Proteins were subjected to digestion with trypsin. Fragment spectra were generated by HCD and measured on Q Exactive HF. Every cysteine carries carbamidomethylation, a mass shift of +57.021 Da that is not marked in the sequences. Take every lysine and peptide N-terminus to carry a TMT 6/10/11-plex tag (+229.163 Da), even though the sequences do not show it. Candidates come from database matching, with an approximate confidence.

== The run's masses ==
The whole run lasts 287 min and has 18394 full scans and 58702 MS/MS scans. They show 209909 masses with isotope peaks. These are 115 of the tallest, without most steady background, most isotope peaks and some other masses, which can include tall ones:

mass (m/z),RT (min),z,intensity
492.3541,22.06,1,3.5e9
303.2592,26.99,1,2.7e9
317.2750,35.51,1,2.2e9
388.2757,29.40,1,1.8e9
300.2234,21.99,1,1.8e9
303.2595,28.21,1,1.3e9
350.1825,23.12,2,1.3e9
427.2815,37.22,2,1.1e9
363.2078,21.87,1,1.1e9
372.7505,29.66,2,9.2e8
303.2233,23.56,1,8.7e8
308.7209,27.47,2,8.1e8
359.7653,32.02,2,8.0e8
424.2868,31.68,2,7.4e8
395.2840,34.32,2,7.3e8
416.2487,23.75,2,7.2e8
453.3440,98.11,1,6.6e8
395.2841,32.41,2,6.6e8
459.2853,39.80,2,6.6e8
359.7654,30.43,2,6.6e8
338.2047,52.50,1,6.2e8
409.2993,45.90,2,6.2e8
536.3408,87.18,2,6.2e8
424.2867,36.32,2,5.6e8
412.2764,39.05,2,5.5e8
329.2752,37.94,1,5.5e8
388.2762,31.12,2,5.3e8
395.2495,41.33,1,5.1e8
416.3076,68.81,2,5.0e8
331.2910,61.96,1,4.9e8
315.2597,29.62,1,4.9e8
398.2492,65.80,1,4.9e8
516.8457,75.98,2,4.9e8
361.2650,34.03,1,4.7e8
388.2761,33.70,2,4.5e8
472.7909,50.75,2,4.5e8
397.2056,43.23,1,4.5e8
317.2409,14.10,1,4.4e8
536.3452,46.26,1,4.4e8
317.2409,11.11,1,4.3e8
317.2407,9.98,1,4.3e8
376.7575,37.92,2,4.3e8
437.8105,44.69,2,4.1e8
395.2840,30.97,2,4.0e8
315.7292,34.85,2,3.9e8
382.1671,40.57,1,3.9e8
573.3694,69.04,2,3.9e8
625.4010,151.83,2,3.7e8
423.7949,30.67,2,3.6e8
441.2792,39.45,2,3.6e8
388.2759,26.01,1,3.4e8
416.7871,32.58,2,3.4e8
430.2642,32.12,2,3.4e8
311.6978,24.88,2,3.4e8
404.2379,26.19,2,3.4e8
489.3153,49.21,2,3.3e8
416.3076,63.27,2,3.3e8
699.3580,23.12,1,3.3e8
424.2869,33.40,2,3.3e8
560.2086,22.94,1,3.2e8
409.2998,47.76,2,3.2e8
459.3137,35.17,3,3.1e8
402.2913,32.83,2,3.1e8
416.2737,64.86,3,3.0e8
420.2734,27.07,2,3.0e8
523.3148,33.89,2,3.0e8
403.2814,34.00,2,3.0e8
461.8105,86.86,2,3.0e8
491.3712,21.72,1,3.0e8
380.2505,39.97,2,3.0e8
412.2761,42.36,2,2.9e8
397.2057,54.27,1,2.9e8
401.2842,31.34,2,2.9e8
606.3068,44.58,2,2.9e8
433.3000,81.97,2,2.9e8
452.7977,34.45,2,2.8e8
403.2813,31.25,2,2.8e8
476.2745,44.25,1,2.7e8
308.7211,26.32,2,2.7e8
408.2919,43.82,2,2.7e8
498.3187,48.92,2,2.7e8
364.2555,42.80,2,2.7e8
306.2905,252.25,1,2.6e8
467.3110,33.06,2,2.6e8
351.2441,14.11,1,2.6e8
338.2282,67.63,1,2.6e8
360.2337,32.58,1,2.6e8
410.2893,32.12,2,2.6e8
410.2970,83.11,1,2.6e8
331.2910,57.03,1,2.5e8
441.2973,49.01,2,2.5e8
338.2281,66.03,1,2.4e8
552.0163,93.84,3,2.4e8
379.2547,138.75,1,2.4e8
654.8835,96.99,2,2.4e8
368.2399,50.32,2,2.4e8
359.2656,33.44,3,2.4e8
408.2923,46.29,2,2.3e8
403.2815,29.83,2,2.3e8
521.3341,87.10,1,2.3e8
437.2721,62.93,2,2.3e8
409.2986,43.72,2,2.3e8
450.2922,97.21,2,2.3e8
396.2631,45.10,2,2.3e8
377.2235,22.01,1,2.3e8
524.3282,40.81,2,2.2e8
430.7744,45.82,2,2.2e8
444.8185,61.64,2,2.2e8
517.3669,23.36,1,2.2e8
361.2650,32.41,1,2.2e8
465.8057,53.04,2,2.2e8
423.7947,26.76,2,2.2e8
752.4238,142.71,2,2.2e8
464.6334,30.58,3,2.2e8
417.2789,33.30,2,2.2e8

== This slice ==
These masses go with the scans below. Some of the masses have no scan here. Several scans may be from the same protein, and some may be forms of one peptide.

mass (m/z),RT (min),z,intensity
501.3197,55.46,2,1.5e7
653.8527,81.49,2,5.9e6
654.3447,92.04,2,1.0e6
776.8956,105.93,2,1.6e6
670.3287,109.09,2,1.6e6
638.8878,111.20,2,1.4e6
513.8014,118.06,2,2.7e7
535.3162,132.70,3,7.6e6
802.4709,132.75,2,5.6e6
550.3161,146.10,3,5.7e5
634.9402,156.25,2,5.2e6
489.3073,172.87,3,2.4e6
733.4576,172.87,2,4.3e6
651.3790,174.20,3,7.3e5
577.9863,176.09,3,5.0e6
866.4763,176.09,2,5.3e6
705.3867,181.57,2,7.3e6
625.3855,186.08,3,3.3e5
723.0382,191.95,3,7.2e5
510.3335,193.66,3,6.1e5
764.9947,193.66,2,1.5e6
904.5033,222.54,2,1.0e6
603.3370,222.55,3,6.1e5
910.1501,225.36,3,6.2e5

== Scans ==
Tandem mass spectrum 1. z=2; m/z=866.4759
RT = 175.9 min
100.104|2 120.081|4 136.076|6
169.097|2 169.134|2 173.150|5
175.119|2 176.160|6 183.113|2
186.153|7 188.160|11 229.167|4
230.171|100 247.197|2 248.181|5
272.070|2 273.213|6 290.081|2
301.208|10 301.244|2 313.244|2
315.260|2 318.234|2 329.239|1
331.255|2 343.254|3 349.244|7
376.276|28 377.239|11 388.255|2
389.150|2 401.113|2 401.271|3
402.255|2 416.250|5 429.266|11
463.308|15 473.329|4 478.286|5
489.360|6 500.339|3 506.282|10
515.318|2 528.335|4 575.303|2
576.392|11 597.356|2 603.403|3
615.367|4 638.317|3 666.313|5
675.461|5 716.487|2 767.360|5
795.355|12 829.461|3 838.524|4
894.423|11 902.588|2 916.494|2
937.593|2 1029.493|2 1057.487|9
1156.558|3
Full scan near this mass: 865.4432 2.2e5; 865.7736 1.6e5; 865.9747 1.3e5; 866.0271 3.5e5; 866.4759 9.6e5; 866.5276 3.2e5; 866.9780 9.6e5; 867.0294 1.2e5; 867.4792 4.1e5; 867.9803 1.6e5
Assigned peaks: 376.28 [y1 +K], 463.31 [y2 +S], 576.39 [y3 +L], 675.46 [y4 +V], 838.52 [y5 +Y], 937.59 [y6 +V], 377.24 [b1 +F], 506.28 [b2 +E], 666.31 [b3 +C], 795.36 [b4 +E], 894.42 [b5 +V], 1057.49 [b6 +Y], 1156.56 [b7 +V], 349.24 [a1], 478.29 [a2], 638.32 [a3], 767.36 [a4], 1029.49 [a6], 389.15 [internal CEV], 120.08 [imm(F)], 136.08 [imm(Y)], 230.17 [intact tag]
Leading candidate: FECEVYVLSK
Est. probability: 99%
Lower-ranked matches: n/a

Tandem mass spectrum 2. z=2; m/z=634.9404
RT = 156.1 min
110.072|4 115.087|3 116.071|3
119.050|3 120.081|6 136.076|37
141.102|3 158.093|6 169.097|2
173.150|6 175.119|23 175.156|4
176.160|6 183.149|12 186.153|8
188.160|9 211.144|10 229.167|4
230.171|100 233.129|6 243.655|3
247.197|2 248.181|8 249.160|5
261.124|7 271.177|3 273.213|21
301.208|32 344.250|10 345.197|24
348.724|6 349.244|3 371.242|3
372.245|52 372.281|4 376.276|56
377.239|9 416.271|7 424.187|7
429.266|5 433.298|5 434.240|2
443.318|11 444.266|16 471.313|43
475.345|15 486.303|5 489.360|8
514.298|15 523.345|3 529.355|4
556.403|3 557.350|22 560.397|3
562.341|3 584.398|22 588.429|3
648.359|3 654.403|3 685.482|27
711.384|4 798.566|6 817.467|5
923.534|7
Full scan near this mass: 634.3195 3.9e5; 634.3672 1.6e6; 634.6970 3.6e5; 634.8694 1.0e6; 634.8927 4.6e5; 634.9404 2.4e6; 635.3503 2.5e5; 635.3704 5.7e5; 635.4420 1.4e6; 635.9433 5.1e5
Assigned peaks: 376.28 [y1 +K], 489.36 [y2 +L], 588.43 [y3 +V], 685.48 [y4 +P], 798.57 [y5 +I], 471.31 [b2 +LQ], 584.40 [b3 +I], 443.32 [a2], 556.40 [a3], 230.17 [intact tag]
Leading candidate: LQIPVLK
Est. probability: 65%
Lower-ranked matches: other, 35%

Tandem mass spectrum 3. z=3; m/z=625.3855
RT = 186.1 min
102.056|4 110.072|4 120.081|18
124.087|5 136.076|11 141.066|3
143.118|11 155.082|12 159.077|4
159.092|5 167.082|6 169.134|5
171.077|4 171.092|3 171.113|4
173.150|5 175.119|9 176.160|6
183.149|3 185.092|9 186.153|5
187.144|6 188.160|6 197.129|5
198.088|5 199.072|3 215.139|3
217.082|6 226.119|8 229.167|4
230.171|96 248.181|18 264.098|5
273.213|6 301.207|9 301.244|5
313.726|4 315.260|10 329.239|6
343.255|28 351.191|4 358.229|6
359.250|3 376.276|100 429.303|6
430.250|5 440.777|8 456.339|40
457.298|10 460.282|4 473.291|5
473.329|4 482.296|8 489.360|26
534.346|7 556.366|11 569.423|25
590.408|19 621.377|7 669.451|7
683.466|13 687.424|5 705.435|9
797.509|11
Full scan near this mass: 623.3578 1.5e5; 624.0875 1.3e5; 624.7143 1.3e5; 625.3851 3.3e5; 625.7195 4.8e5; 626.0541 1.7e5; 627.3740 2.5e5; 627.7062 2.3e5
Assigned peaks: 376.28 [y1 +K], 489.36 [y2 +L], 590.41 [y3 +T], 705.44 [y4 +D], 343.26 [b1 +I], 456.34 [b2 +L], 569.42 [b3 +I], 683.47 [b5 +GG], 797.51 [b6 +N], 359.25 [y1-NH3], 687.42 [y4-H2O], 315.26 [a1], 141.07 [internal TG-H2O], 143.12 [internal IG-CO], 159.08 [internal TG], 171.11 [internal IG], 187.14 [internal TL-CO], 197.13 [internal TL-H2O], 199.07 [internal DT-H2O], 215.14 [internal TL], 217.08 [internal DT], 230.17 [intact tag]
Leading candidate: ILIGGNTTGLDTLK
Est. probability: 99%
Lower-ranked matches: n/a

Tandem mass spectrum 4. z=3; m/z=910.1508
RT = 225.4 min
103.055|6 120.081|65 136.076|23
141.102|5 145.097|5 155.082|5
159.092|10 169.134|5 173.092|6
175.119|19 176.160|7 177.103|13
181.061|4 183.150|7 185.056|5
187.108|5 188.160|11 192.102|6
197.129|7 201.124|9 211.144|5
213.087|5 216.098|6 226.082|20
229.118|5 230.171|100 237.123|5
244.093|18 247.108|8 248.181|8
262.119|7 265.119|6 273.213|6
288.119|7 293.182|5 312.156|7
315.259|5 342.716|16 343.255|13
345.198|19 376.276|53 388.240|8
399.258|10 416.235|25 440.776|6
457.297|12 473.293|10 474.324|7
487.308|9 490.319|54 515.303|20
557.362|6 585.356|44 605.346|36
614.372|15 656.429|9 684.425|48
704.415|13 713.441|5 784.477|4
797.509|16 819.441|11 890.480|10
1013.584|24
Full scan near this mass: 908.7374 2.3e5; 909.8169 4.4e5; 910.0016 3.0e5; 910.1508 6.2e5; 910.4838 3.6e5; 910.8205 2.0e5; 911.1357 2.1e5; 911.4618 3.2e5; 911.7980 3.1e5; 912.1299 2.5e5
Assigned peaks: 376.28 [y1 +K], 490.32 [y2 +N], 605.35 [y3 +D], 704.42 [y4 +V], 819.44 [y5 +D], 890.48 [y6 +A], 343.26 [b1 +L], 457.30 [b2 +N], 585.36 [b3 +Q], 684.43 [b4 +V], 797.51 [b5 +I], 1013.58 [b7 +TD], 473.29 [y2-NH3], 315.26 [a1], 557.36 [a3], 656.43 [a4], 145.10 [internal TA-CO], 155.08 [internal TA-H2O], 173.09 [internal TA], 201.12 [internal DL-CO], 216.10 [internal NE-CO], 226.08 [internal NE-H2O], 229.12 [internal DL], 237.12 [internal YT-CO], 244.09 [internal NE], 247.11 [internal YT-H2O], 262.12 [internal FN], 265.12 [internal YT], 288.12 [internal TAD], 120.08 [imm(F)], 136.08 [imm(Y)], 230.17 [intact tag]
Leading candidate: LNQVITDLGFNEYTADVDNK with an M+1 precursor
Est. probability: 99%
Lower-ranked matches: n/a

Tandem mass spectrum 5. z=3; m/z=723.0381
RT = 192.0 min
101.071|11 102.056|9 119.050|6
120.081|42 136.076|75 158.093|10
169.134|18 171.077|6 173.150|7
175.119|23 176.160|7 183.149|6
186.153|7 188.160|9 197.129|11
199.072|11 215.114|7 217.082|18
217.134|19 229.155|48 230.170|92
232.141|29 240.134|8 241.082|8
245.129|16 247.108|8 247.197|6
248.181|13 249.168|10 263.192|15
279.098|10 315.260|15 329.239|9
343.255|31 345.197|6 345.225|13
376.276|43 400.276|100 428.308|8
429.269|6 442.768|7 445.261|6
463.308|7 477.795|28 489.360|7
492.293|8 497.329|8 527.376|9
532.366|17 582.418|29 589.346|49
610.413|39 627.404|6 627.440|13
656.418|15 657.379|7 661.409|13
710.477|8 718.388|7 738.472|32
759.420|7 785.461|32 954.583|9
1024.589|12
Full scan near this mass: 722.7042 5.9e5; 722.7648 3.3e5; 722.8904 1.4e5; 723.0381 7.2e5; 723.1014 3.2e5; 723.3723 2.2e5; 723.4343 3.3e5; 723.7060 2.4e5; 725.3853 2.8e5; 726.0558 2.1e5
Assigned peaks: 175.12 [y1 +R], 232.14 [y2 +G], 345.23 [y3 +L], 492.29 [y4 +F], 589.35 [y5 +P], 718.39 [y6 +E], 343.26 [b1 +L], 400.28 [b2 +G], 497.33 [b3 +P], 610.41 [b4 +L], 738.47 [b5 +Q], 158.09 [y1-NH3], 215.11 [y2-NH3], 315.26 [a1], 582.42 [a4], 710.48 [a5], 199.07 [internal DT-H2O], 217.08 [internal DT], 217.13 [internal PF-CO], 245.13 [internal PF], 279.10 [internal YD], 101.07 [imm(Q)], 102.06 [imm(E)], 120.08 [imm(F)], 136.08 [imm(Y)], 230.17 [intact tag]
Leading candidate: LGPLQYDTDSEEPFLGR with an M+1 precursor
Est. probability: 99%
Lower-ranked matches: n/a

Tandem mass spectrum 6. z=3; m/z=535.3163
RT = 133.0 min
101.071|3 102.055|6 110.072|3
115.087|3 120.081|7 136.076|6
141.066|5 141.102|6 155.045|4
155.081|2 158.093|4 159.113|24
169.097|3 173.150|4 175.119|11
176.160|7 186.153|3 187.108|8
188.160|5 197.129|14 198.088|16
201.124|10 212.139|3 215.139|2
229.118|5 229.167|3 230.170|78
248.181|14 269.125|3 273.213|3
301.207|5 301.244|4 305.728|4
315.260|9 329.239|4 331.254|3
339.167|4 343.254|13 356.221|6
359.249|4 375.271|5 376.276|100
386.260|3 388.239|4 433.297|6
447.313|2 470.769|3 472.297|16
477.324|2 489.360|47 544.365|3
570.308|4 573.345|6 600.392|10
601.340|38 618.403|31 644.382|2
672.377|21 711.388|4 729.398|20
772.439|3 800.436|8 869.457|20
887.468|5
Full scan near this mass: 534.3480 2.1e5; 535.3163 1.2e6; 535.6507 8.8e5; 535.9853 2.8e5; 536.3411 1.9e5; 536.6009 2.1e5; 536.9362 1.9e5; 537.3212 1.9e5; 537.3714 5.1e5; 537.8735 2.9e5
Assigned peaks: 376.28 [y1 +K], 489.36 [y2 +L], 618.40 [y3 +E], 343.25 [b1 +L], 472.30 [b2 +E], 601.34 [b3 +E], 672.38 [b4 +A], 729.40 [b5 +G], 800.44 [b6 +A], 887.47 [b7 +S], 359.25 [y1-NH3], 600.39 [y3-H2O], 711.39 [b5-H2O], 869.46 [b7-H2O], 315.26 [a1], 573.35 [a3], 644.38 [a4], 772.44 [a6], 159.11 [internal SV-CO], 169.10 [internal SV-H2O], 187.11 [internal SV], 201.12 [internal VE-CO], 229.12 [internal VE], 102.06 [imm(E)], 230.17 [intact tag]
Leading candidate: LEEAGASVELK
Est. probability: 99%
Lower-ranked matches: n/a

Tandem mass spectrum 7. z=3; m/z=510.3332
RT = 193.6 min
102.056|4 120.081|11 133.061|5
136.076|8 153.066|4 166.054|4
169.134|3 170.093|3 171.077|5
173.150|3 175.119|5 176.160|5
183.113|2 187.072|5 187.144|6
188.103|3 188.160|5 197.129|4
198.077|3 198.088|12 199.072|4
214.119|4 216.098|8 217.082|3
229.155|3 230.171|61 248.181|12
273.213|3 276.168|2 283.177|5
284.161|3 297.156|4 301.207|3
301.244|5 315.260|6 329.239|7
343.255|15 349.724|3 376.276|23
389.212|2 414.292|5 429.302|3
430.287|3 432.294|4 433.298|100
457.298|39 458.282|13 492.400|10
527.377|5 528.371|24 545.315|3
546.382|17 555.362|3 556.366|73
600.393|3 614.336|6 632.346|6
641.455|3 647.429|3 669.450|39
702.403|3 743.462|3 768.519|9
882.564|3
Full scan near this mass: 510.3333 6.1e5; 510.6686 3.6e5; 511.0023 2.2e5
Assigned peaks: 376.28 [y1 +K], 433.30 [y2 +G], 546.38 [y3 +L], 647.43 [y4 +T], 343.26 [b1 +L], 457.30 [b2 +N], 556.37 [b3 +V], 669.45 [b4 +L], 768.52 [b5 +V], 882.56 [b6 +N], 743.46 [y5-H2O], 315.26 [a1], 429.30 [a2], 528.37 [a3], 641.46 [a4], 188.10 [internal NT-CO], 198.09 [internal NT-H2O], 214.12 [internal NV], 216.10 [internal NT], 230.17 [intact tag]
Leading candidate: LNVLVNTLGK
Est. probability: 99%
Lower-ranked matches: n/a

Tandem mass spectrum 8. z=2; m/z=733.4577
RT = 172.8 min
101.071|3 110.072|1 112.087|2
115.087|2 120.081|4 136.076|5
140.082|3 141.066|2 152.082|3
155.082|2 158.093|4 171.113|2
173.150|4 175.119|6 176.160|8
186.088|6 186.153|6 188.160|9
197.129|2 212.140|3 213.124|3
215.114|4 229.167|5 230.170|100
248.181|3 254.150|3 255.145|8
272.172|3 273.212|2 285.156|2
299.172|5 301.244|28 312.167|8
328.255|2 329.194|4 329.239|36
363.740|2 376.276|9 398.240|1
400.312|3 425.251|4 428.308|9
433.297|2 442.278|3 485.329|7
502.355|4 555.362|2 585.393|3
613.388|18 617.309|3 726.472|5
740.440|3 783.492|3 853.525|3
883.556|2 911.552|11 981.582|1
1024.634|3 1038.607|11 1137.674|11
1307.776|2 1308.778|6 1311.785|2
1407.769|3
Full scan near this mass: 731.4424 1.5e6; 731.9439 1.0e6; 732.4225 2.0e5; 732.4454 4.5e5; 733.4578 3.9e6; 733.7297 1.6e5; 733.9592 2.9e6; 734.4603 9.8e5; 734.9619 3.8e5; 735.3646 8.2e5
Assigned peaks: 175.12 [y1 +R], 272.17 [y2 +P], 329.19 [y3 +G], 442.28 [y4 +L], 555.36 [y5 +I], 740.44 [y7 +GQ], 853.53 [y8 +L], 981.58 [y9 +Q], 1038.61 [y10 +G], 1137.67 [y11 +V], 329.24 [b1 +V], 428.31 [b2 +V], 485.33 [b3 +G], 613.39 [b4 +Q], 726.47 [b5 +L], 783.49 [b6 +G], 911.55 [b7 +Q], 1024.63 [b8 +I], 158.09 [y1-NH3], 255.15 [y2-NH3], 312.17 [y3-NH3], 425.25 [y4-NH3], 301.24 [a1], 400.31 [a2], 585.39 [a4], 883.56 [a7], 155.08 [internal GP], 171.11 [internal LG], 186.09 [internal GQ], 285.16 [internal VGQ], 299.17 [internal GQL], 398.24 [internal VGQL], 101.07 [imm(Q)], 112.09 [imm(R-NH3)], 230.17 [intact tag]
Leading candidate: VVGQLGQILGPR
Est. probability: 99%
Lower-ranked matches: n/a

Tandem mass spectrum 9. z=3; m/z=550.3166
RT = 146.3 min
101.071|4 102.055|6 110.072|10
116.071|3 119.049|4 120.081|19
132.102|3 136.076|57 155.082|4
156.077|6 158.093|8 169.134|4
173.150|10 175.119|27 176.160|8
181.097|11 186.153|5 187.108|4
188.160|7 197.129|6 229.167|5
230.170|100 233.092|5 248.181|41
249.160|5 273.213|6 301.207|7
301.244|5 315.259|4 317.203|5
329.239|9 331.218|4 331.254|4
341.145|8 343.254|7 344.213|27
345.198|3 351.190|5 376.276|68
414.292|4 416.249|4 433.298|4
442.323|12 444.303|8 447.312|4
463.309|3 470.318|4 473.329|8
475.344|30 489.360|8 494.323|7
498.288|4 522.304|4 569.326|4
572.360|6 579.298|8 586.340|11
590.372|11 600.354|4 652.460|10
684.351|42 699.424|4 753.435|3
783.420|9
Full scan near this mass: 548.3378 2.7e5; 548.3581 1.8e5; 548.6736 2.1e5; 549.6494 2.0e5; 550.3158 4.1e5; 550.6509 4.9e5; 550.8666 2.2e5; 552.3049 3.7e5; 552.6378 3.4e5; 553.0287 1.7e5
Assigned peaks: 376.28 [y1 +K], 475.34 [y2 +V], 590.37 [y3 +D], 753.44 [y4 +Y], 344.21 [b1 +N], 498.29 [b3 +PG], 569.33 [b4 +A], 684.35 [b5 +D], 783.42 [b6 +V], 572.36 [y3-H2O], 341.15 [internal PGAD], 136.08 [imm(Y)], 230.17 [intact tag]
Leading candidate: NPGADVLYDVK
Est. probability: 99%
Lower-ranked matches: n/a

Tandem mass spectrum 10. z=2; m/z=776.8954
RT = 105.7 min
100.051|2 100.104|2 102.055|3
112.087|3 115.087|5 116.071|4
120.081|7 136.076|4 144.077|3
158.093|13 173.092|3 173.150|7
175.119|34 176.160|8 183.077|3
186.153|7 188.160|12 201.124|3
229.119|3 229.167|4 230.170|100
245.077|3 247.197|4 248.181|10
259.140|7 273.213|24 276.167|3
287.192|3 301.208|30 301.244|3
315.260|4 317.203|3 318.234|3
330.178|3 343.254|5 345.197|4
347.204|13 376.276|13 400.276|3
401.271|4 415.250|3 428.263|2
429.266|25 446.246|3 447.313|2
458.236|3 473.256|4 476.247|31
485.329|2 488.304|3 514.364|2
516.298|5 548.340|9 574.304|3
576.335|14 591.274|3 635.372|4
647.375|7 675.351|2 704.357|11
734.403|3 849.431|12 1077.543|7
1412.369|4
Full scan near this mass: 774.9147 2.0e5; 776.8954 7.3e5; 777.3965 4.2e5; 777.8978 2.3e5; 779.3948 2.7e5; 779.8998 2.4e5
Assigned peaks: 175.12 [y1 +R], 276.17 [y2 +T], 347.20 [y3 +A], 476.25 [y4 +E], 591.27 [y5 +D], 704.36 [y6 +L], 301.21 [b1 +A], 429.27 [b2 +Q], 576.34 [b3 +F], 647.38 [b4 +A], 734.40 [b5 +S], 849.43 [b6 +D], 1077.54 [b8 +LD], 158.09 [y1-NH3], 259.14 [y2-NH3], 330.18 [y3-NH3], 458.24 [y4-H2O], 273.21 [a1], 401.27 [a2], 548.34 [a3], 173.09 [internal AT], 201.12 [internal DL-CO], 229.12 [internal DL], 245.08 [internal DE], 102.06 [imm(E)], 112.09 [imm(R-NH3)], 120.08 [imm(F)], 230.17 [intact tag]
Leading candidate: AQFASDLDEATR
Est. probability: 99%
Lower-ranked matches: n/a

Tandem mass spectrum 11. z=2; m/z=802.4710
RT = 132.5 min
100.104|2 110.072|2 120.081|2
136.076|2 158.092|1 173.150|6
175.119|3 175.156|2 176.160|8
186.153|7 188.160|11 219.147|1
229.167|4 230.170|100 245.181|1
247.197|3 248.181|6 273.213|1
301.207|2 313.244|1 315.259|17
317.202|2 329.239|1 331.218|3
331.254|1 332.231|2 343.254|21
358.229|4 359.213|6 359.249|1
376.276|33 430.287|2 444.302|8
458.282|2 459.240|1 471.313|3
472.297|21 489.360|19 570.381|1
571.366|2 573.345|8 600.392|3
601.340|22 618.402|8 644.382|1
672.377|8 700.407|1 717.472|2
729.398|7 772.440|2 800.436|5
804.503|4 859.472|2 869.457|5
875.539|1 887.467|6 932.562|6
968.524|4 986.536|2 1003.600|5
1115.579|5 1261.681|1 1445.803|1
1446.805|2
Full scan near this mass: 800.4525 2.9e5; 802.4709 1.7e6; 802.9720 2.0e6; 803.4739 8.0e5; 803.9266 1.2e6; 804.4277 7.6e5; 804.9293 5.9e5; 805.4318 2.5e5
Same neutral mass as scan 6, in a different charge state and at about the same time. Recurring here: scan 6's b3, b4, b5, b6, b7, y1, y2 and y3.
Assigned peaks: 376.28 [y1 +K], 489.36 [y2 +L], 618.40 [y3 +E], 717.47 [y4 +V], 804.50 [y5 +S], 875.54 [y6 +A], 932.56 [y7 +G], 1003.60 [y8 +A], 1261.68 [y10 +EE], 343.25 [b1 +L], 472.30 [b2 +E], 601.34 [b3 +E], 672.38 [b4 +A], 729.40 [b5 +G], 800.44 [b6 +A], 887.47 [b7 +S], 986.54 [b8 +V], 1115.58 [b9 +E], 359.25 [y1-NH3], 600.39 [y3-H2O], 869.46 [b7-H2O], 968.52 [b8-H2O], 315.26 [a1], 444.30 [a2], 573.35 [a3], 644.38 [a4], 772.44 [a6], 859.47 [a7], 230.17 [intact tag]
Leading candidate: LEEAGASVELK
Est. probability: 99%
Lower-ranked matches: n/a

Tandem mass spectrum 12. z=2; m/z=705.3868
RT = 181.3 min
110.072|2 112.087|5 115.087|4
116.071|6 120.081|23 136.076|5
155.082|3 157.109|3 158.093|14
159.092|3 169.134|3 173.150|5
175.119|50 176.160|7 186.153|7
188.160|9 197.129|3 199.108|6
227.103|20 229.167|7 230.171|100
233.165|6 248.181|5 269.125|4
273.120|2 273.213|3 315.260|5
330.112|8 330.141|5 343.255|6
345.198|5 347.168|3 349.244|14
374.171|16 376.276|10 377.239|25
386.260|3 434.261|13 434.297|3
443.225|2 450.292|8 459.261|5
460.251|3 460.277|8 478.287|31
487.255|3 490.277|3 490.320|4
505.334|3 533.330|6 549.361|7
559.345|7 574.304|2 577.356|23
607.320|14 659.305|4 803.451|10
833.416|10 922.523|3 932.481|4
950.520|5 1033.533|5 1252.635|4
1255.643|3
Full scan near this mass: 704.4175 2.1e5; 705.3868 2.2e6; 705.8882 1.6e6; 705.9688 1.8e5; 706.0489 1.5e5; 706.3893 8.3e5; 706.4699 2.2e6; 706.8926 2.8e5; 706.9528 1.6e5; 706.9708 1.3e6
Assigned peaks: 175.12 [y1 +R], 347.17 [y3 +GD], 460.25 [y4 +I], 607.32 [y5 +F], 833.42 [y7 +PE], 932.48 [y8 +V], 1033.53 [y9 +T], 377.24 [b1 +F], 478.29 [b2 +T], 577.36 [b3 +V], 803.45 [b5 +PE], 950.52 [b6 +F], 157.11 [y1-H2O], 158.09 [y1-NH3], 273.12 [y2-NH3], 330.14 [y3-NH3], 443.23 [y4-NH3], 460.28 [b2-H2O], 559.35 [b3-H2O], 349.24 [a1], 450.29 [a2], 549.36 [a3], 922.52 [a6], 169.13 [internal VP-CO], 197.13 [internal VP], 199.11 [internal PE-CO], 227.10 [internal PE], 374.17 [internal PEF], 487.26 [internal PEFI], 659.31 [internal PEFIGD], 112.09 [imm(R-NH3)], 120.08 [imm(F)], 230.17 [intact tag]
Leading candidate: FTVPEFIGDR
Est. probability: 99%
Lower-ranked matches: n/a

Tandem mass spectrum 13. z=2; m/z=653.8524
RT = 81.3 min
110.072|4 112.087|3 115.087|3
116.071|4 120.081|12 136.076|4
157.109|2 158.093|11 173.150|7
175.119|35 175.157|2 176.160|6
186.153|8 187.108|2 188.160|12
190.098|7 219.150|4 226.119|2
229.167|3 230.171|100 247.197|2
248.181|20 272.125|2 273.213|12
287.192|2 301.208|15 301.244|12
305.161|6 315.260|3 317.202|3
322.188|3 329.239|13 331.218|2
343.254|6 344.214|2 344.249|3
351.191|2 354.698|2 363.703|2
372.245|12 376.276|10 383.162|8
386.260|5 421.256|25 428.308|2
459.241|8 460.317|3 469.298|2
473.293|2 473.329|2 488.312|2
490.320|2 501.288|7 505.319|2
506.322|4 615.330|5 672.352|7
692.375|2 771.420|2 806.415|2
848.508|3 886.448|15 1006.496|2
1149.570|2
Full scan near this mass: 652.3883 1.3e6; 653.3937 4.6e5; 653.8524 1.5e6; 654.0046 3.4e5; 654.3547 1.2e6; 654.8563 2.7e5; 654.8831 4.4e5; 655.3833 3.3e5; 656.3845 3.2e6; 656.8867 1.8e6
Assigned peaks: 175.12 [y1 +R], 322.19 [y2 +F], 421.26 [y3 +V], 692.38 [y6 +GVD], 806.42 [y7 +N], 1006.50 [y9 +AE], 301.21 [b1 +A], 372.25 [b2 +A], 501.29 [b3 +E], 615.33 [b4 +N], 672.35 [b5 +G], 771.42 [b6 +V], 886.45 [b7 +D], 157.11 [y1-H2O], 158.09 [y1-NH3], 305.16 [y2-NH3], 273.21 [a1], 344.25 [a2], 473.29 [a3], 272.13 [internal GVD], 112.09 [imm(R-NH3)], 120.08 [imm(F)], 230.17 [intact tag]
Leading candidate: AAENGVDVFR
Est. probability: 99%
Lower-ranked matches: n/a

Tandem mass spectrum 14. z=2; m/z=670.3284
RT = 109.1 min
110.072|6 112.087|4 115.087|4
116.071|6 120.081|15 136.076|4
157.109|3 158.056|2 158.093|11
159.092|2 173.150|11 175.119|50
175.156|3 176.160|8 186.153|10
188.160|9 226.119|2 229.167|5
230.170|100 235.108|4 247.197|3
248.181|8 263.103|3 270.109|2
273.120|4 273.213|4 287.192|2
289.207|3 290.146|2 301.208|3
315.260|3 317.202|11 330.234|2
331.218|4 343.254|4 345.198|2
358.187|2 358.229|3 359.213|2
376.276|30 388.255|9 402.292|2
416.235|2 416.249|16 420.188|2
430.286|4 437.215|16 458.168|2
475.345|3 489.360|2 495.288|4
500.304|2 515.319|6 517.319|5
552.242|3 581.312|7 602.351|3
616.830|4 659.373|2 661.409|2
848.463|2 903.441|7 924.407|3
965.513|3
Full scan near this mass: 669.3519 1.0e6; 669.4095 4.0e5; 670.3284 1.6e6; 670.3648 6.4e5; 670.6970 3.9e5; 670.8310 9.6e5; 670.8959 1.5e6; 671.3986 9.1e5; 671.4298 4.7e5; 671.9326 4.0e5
Assigned peaks: 175.12 [y1 +R], 290.15 [y2 +D], 437.22 [y3 +F], 552.24 [y4 +D], 924.41 [y8], 416.25 [b1 +W], 515.32 [b2 +V], 602.35 [b3 +S], 659.37 [b4 +G], 903.44 [b6 +ED], 157.11 [y1-H2O], 158.09 [y1-NH3], 273.12 [y2-NH3], 420.19 [y3-NH3], 388.26 [a1], 112.09 [imm(R-NH3)], 120.08 [imm(F)], 159.09 [imm(W)], 230.17 [intact tag]
Leading candidate: WVSGEDFDR
Est. probability: 99%
Lower-ranked matches: n/a

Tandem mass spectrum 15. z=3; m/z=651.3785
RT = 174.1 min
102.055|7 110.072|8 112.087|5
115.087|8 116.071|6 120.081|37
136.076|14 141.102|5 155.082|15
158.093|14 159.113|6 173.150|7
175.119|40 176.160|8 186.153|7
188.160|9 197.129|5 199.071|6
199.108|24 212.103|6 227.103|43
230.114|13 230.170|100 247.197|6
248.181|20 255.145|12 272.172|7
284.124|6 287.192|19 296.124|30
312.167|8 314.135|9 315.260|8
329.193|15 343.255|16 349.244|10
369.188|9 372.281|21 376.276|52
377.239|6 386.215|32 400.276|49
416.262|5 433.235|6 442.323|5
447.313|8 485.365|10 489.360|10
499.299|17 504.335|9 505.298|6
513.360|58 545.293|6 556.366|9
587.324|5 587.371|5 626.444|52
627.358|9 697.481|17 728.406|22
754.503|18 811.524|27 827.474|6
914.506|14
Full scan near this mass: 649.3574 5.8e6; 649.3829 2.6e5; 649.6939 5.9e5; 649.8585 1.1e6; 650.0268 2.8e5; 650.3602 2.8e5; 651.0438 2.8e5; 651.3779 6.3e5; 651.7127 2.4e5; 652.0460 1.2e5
Assigned peaks: 175.12 [y1 +R], 272.17 [y2 +P], 329.19 [y3 +G], 386.22 [y4 +G], 499.30 [y5 +L], 627.36 [y6 +Q], 728.41 [y7 +T], 827.47 [y8 +V], 914.51 [y9 +S], 287.19 [b1 +G], 400.28 [b2 +I], 513.36 [b3 +I], 626.44 [b4 +L], 697.48 [b5 +A], 754.50 [b6 +G], 811.52 [b7 +G], 158.09 [y1-NH3], 255.15 [y2-NH3], 312.17 [y3-NH3], 369.19 [y4-NH3], 372.28 [a2], 485.37 [a3], 155.08 [internal GP], 199.11 [internal PE-CO], 212.10 [internal GGP], 227.10 [internal PE], 230.11 [internal TQ], 284.12 [internal GPE], 296.12 [internal PES-H2O], 314.14 [internal PES], 102.06 [imm(E)], 112.09 [imm(R-NH3)], 230.17 [intact tag]
Leading candidate: GIILAGGPESVTQLGGPR with an M+1 precursor
Est. probability: 99%
Lower-ranked matches: n/a

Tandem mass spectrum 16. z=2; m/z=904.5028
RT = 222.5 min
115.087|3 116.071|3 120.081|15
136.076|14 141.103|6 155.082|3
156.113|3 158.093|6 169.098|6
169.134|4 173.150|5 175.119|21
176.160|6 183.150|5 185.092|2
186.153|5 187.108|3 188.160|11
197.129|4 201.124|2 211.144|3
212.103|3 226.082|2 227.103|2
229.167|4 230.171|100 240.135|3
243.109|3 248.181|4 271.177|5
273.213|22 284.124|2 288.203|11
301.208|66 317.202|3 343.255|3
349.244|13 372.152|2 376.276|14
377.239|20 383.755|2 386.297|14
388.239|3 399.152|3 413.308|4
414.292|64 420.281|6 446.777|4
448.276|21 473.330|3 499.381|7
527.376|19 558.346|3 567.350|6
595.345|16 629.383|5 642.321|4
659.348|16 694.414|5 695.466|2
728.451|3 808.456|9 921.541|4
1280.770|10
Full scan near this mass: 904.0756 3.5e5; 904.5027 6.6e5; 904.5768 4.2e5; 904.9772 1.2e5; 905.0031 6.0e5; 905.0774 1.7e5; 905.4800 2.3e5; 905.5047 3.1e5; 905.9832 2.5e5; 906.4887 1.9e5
Assigned peaks: 175.12 [y1 +R], 288.20 [y2 +L], 659.35 [y5 +NQE], 377.24 [b1 +F], 448.28 [b2 +A], 595.35 [b3 +F], 694.41 [b4 +V], 808.46 [b5 +N], 921.54 [b6 +I], 158.09 [y1-NH3], 271.18 [y2-NH3], 642.32 [y5-NH3], 349.24 [a1], 420.28 [a2], 567.35 [a3], 372.15 [internal NQE], 120.08 [imm(F)], 230.17 [intact tag]
Leading candidate: FAFVNILDNQELR
Est. probability: 99%
Lower-ranked matches: n/a

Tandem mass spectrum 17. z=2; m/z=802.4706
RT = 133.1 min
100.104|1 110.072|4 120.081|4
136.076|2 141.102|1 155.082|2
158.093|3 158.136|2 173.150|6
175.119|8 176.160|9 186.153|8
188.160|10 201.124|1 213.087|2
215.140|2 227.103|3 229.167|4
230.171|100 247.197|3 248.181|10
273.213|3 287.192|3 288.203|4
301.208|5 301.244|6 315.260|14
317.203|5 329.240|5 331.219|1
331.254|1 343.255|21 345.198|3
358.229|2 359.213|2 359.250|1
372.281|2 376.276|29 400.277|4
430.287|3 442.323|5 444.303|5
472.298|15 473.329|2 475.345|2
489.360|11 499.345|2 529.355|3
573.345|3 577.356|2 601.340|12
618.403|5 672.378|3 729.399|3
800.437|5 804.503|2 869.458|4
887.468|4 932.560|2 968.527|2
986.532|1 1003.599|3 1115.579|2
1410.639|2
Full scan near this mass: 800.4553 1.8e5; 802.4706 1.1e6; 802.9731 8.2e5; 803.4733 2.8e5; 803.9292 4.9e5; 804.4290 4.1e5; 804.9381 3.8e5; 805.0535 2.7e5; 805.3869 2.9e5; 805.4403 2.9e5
Same neutral mass as scan 6, in a different charge state and at about the same time. Recurring here: scan 6's b3, b4, b5, b6, b7, y1, y2 and y3.
Assigned peaks: 376.28 [y1 +K], 489.36 [y2 +L], 618.40 [y3 +E], 804.50 [y5 +SV], 932.56 [y7 +GA], 1003.60 [y8 +A], 343.26 [b1 +L], 472.30 [b2 +E], 601.34 [b3 +E], 672.38 [b4 +A], 729.40 [b5 +G], 800.44 [b6 +A], 887.47 [b7 +S], 986.53 [b8 +V], 1115.58 [b9 +E], 359.25 [y1-NH3], 869.46 [b7-H2O], 968.53 [b8-H2O], 315.26 [a1], 444.30 [a2], 573.35 [a3], 230.17 [intact tag]
Leading candidate: LEEAGASVELK
Est. probability: 99%
Lower-ranked matches: n/a

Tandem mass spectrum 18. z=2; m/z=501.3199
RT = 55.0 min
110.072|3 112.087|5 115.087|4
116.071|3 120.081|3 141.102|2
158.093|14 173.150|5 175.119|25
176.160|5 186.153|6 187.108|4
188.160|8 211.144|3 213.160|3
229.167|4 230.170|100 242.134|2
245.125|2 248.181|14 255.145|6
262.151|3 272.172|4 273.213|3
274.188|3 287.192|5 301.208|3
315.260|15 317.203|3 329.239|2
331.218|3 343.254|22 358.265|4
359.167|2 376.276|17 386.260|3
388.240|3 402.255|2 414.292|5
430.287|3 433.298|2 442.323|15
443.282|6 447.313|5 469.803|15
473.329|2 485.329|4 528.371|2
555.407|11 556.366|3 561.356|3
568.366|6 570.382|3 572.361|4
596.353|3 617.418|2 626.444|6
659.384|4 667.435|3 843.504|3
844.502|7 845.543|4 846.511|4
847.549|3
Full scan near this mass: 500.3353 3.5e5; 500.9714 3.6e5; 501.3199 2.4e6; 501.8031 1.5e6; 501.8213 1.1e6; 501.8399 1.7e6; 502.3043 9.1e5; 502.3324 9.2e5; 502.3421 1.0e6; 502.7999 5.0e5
Assigned peaks: 175.12 [y1 +R], 262.15 [y2 +S], 659.38 [y6], 343.25 [b1 +I], 442.32 [b2 +V], 555.41 [b3 +L], 626.44 [b4 +A], 158.09 [y1-NH3], 245.13 [y2-NH3], 359.17 [y3-NH3], 315.26 [a1], 112.09 [imm(R-NH3)], 230.17 [intact tag]
Leading candidate: IVLANSR
Est. probability: 80%
Lower-ranked matches: other, 20%

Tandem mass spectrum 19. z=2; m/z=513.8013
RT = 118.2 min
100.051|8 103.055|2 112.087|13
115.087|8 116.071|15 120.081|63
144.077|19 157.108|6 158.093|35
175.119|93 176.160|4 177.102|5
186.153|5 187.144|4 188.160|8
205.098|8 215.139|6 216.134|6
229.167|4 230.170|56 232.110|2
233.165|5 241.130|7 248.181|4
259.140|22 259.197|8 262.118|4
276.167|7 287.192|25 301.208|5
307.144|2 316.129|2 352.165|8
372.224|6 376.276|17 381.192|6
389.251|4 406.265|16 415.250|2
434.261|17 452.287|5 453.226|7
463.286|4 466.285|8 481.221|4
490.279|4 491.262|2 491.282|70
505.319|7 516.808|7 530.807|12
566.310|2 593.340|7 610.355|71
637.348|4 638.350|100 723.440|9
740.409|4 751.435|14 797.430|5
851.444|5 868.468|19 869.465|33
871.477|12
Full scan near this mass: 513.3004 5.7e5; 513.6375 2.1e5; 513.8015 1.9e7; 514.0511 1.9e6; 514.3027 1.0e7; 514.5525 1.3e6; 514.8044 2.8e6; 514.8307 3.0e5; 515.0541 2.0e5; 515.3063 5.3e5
Assigned peaks: 175.12 [y1 +R], 276.17 [y2 +T], 389.25 [y3 +I], 593.34 [y5 +GF], 740.41 [y6 +F], 287.19 [b1 +G], 434.26 [b2 +F], 491.28 [b3 +G], 638.35 [b4 +F], 751.44 [b5 +I], 157.11 [y1-H2O], 158.09 [y1-NH3], 259.14 [y2-NH3], 372.22 [y3-NH3], 259.20 [a1], 406.27 [a2], 463.29 [a3], 610.36 [a4], 723.44 [a5], 177.10 [internal FG-CO], 187.14 [internal IT-CO], 205.10 [internal FG], 215.14 [internal IT], 352.17 [internal FGF], 112.09 [imm(R-NH3)], 120.08 [imm(F)], 230.17 [intact tag]
Leading candidate: GFGFITR
Est. probability: 50%
Lower-ranked matches: GFGFLTR, 50%
I/L variants: identical fragment masses.

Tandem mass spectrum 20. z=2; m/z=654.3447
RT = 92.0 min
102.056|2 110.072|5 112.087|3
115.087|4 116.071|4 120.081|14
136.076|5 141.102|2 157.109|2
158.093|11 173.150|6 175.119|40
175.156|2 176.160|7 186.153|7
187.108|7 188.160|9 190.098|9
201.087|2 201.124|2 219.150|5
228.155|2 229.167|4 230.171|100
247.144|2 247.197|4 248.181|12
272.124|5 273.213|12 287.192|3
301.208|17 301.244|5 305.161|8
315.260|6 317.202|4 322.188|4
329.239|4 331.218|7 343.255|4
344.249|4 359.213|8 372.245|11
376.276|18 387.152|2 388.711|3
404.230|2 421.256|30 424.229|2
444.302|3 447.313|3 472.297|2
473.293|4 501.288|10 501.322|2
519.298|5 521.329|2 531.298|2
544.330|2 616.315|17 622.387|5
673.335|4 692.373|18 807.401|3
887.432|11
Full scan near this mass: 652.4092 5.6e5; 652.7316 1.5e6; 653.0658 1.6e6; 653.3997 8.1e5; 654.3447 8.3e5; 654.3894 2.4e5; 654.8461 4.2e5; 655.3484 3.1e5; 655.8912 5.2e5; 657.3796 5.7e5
Relative to scan 13, this peptide measures about 0.98 Da heavier. Shared peaks include that scan's b1, b2, b3, y1, y2, y3 and y6. Shifted by that mass: that scan's b4 to 616.32, b5 to 673.34, b7 to 887.43, y7 to 807.40.
Assigned peaks: 175.12 [y1 +R], 322.19 [y2 +F], 421.26 [y3 +V], 692.37 [y6 +GVD], 807.40 [y7 +N(+0.98)], 301.21 [b1 +A], 372.25 [b2 +A], 501.29 [b3 +E], 616.32 [b4 +N(+0.98)], 673.34 [b5 +G], 887.43 [b7 +VD], 157.11 [y1-H2O], 158.09 [y1-NH3], 305.16 [y2-NH3], 404.23 [y3-NH3], 273.21 [a1], 344.25 [a2], 473.29 [a3], 201.09 [internal AE], 219.15 [internal VF-CO], 247.14 [internal VF], 272.12 [internal N(+0.98)GV], 387.15 [internal N(+0.98)GVD], 102.06 [imm(E)], 112.09 [imm(R-NH3)], 120.08 [imm(F)], 230.17 [intact tag]
Leading candidate: AAEN(+0.98)GVDVFR
Est. probability: 99%
Lower-ranked matches: n/a

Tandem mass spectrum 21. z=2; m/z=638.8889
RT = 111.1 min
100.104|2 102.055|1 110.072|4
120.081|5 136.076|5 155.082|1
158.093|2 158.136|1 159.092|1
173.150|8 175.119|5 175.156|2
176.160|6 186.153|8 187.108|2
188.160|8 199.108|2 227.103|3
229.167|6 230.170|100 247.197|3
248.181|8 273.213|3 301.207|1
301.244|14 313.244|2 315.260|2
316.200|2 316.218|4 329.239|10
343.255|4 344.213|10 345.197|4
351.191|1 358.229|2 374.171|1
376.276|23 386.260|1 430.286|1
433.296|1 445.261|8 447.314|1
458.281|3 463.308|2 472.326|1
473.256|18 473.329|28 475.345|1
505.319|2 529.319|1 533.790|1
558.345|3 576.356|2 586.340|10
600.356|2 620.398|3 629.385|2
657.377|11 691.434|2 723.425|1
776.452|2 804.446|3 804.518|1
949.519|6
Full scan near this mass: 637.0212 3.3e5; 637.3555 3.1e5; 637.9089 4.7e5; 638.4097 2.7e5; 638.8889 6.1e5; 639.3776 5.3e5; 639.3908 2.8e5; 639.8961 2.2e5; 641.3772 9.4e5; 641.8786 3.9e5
Assigned peaks: 376.28 [y1 +K], 473.33 [y2 +P], 620.40 [y3 +F], 691.43 [y4 +A], 804.52 [y5 +I], 344.21 [b1 +N], 473.26 [b2 +E], 586.34 [b3 +I], 657.38 [b4 +A], 804.45 [b5 +F], 458.28 [y6-H2O++], 316.22 [a1], 445.26 [a2], 558.35 [a3], 629.39 [a4], 776.45 [a5], 102.06 [imm(E)], 120.08 [imm(F)], 230.17 [intact tag]
Leading candidate: NEIAFPK
Est. probability: 75%
Lower-ranked matches: AGDLAFPK, 10%; other, 15%
Another sequence also explains some of the peaks.

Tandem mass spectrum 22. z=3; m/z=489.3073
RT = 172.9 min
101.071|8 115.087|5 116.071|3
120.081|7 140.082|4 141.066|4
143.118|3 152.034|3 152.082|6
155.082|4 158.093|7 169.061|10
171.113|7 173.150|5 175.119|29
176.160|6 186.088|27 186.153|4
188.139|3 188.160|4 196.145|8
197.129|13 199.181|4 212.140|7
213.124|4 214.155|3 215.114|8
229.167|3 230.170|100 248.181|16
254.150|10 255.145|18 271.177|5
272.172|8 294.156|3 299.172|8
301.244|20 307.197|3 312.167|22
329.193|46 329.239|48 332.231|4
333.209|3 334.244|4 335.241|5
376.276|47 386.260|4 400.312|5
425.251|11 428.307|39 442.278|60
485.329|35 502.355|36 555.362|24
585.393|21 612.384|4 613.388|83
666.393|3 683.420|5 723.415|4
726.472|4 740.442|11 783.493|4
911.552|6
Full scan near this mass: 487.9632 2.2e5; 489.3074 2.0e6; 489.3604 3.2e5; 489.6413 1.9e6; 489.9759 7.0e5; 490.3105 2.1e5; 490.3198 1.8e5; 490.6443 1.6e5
The same neutral mass as scan 8, in a different charge state and at about the same time. Shared peaks include scan 8's b6, b7, y1, y2, y3, y4, y5 and y7.
Assigned peaks: 175.12 [y1 +R], 272.17 [y2 +P], 329.19 [y3 +G], 442.28 [y4 +L], 555.36 [y5 +I], 683.42 [y6 +Q], 740.44 [y7 +G], 329.24 [b1 +V], 428.31 [b2 +V], 485.33 [b3 +G], 613.39 [b4 +Q], 726.47 [b5 +L], 783.49 [b6 +G], 911.55 [b7 +Q], 158.09 [y1-NH3], 255.15 [y2-NH3], 312.17 [y3-NH3], 425.25 [y4-NH3], 666.39 [y6-NH3], 723.42 [y7-NH3], 301.24 [a1], 400.31 [a2], 585.39 [a4], 143.12 [internal LG-CO], 155.08 [internal GP], 171.11 [internal LG], 186.09 [internal GQ], 299.17 [internal GQL], 101.07 [imm(Q)], 230.17 [intact tag]
Leading candidate: VVGQLGQILGPR
Est. probability: 99%
Lower-ranked matches: n/a

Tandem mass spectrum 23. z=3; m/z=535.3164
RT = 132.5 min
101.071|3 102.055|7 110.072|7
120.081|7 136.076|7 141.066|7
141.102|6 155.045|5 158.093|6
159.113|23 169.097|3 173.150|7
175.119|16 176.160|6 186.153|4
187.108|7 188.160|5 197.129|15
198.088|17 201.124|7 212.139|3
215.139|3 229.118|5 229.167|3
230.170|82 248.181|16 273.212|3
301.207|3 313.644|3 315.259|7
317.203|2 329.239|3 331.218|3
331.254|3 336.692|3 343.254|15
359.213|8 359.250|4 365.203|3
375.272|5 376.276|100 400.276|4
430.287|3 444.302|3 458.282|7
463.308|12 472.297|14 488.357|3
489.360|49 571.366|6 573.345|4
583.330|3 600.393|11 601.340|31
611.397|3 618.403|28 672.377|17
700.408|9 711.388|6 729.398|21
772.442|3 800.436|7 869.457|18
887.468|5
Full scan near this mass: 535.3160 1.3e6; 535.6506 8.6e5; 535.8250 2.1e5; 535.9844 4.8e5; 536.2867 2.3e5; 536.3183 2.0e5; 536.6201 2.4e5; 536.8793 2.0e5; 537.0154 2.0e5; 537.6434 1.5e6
Same neutral mass as scan 11, at another charge and at about the same time. Shared peaks include that scan's b3, b4, b5, b6, b7, y1, y2 and y3.
Assigned peaks: 376.28 [y1 +K], 489.36 [y2 +L], 618.40 [y3 +E], 343.25 [b1 +L], 472.30 [b2 +E], 601.34 [b3 +E], 672.38 [b4 +A], 729.40 [b5 +G], 800.44 [b6 +A], 887.47 [b7 +S], 359.25 [y1-NH3], 600.39 [y3-H2O], 583.33 [b3-H2O], 711.39 [b5-H2O], 869.46 [b7-H2O], 315.26 [a1], 444.30 [a2], 573.35 [a3], 772.44 [a6], 159.11 [internal SV-CO], 169.10 [internal SV-H2O], 187.11 [internal SV], 201.12 [internal VE-CO], 229.12 [internal VE], 102.06 [imm(E)], 230.17 [intact tag]
Leading candidate: LEEAGASVELK
Est. probability: 99%
Lower-ranked matches: n/a

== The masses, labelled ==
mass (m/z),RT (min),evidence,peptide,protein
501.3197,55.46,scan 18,IVLANSR (uncertain),-
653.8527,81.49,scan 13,AAENGVDVFR,-
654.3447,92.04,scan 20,AAEN(+0.98)GVDVFR,-
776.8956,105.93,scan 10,AQFASDLDEATR,-
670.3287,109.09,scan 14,WVSGEDFDR,-
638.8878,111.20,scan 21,NEIAFPK (uncertain),-
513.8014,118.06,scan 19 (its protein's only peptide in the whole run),GFGFITR (I or L uncertain),FAD-binding PCMH-type domain-containing protein (R1EFB8) (rests on one peptide)
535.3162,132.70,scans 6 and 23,LEEAGASVELK,-
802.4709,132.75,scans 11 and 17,LEEAGASVELK,-
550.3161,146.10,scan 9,NPGADVLYDVK,-
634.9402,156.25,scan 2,LQIPVLK (uncertain),-
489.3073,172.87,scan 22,VVGQLGQILGPR,-
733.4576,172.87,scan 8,VVGQLGQILGPR,-
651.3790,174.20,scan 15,GIILAGGPESVTQLGGPR with an M+1 precursor,-
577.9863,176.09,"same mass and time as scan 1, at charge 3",FECEVYVLSK,-
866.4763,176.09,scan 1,FECEVYVLSK,-
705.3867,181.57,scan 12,FTVPEFIGDR,-
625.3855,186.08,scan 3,ILIGGNTTGLDTLK,-
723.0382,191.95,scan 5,LGPLQYDTDSEEPFLGR with an M+1 precursor,-
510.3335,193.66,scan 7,LNVLVNTLGK,-
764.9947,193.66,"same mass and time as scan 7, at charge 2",LNVLVNTLGK,-
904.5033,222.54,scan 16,FAFVNILDNQELR,-
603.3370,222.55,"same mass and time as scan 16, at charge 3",FAFVNILDNQELR,-
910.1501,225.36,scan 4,LNQVITDLGFNEYTADVDNK with an M+1 precursor,-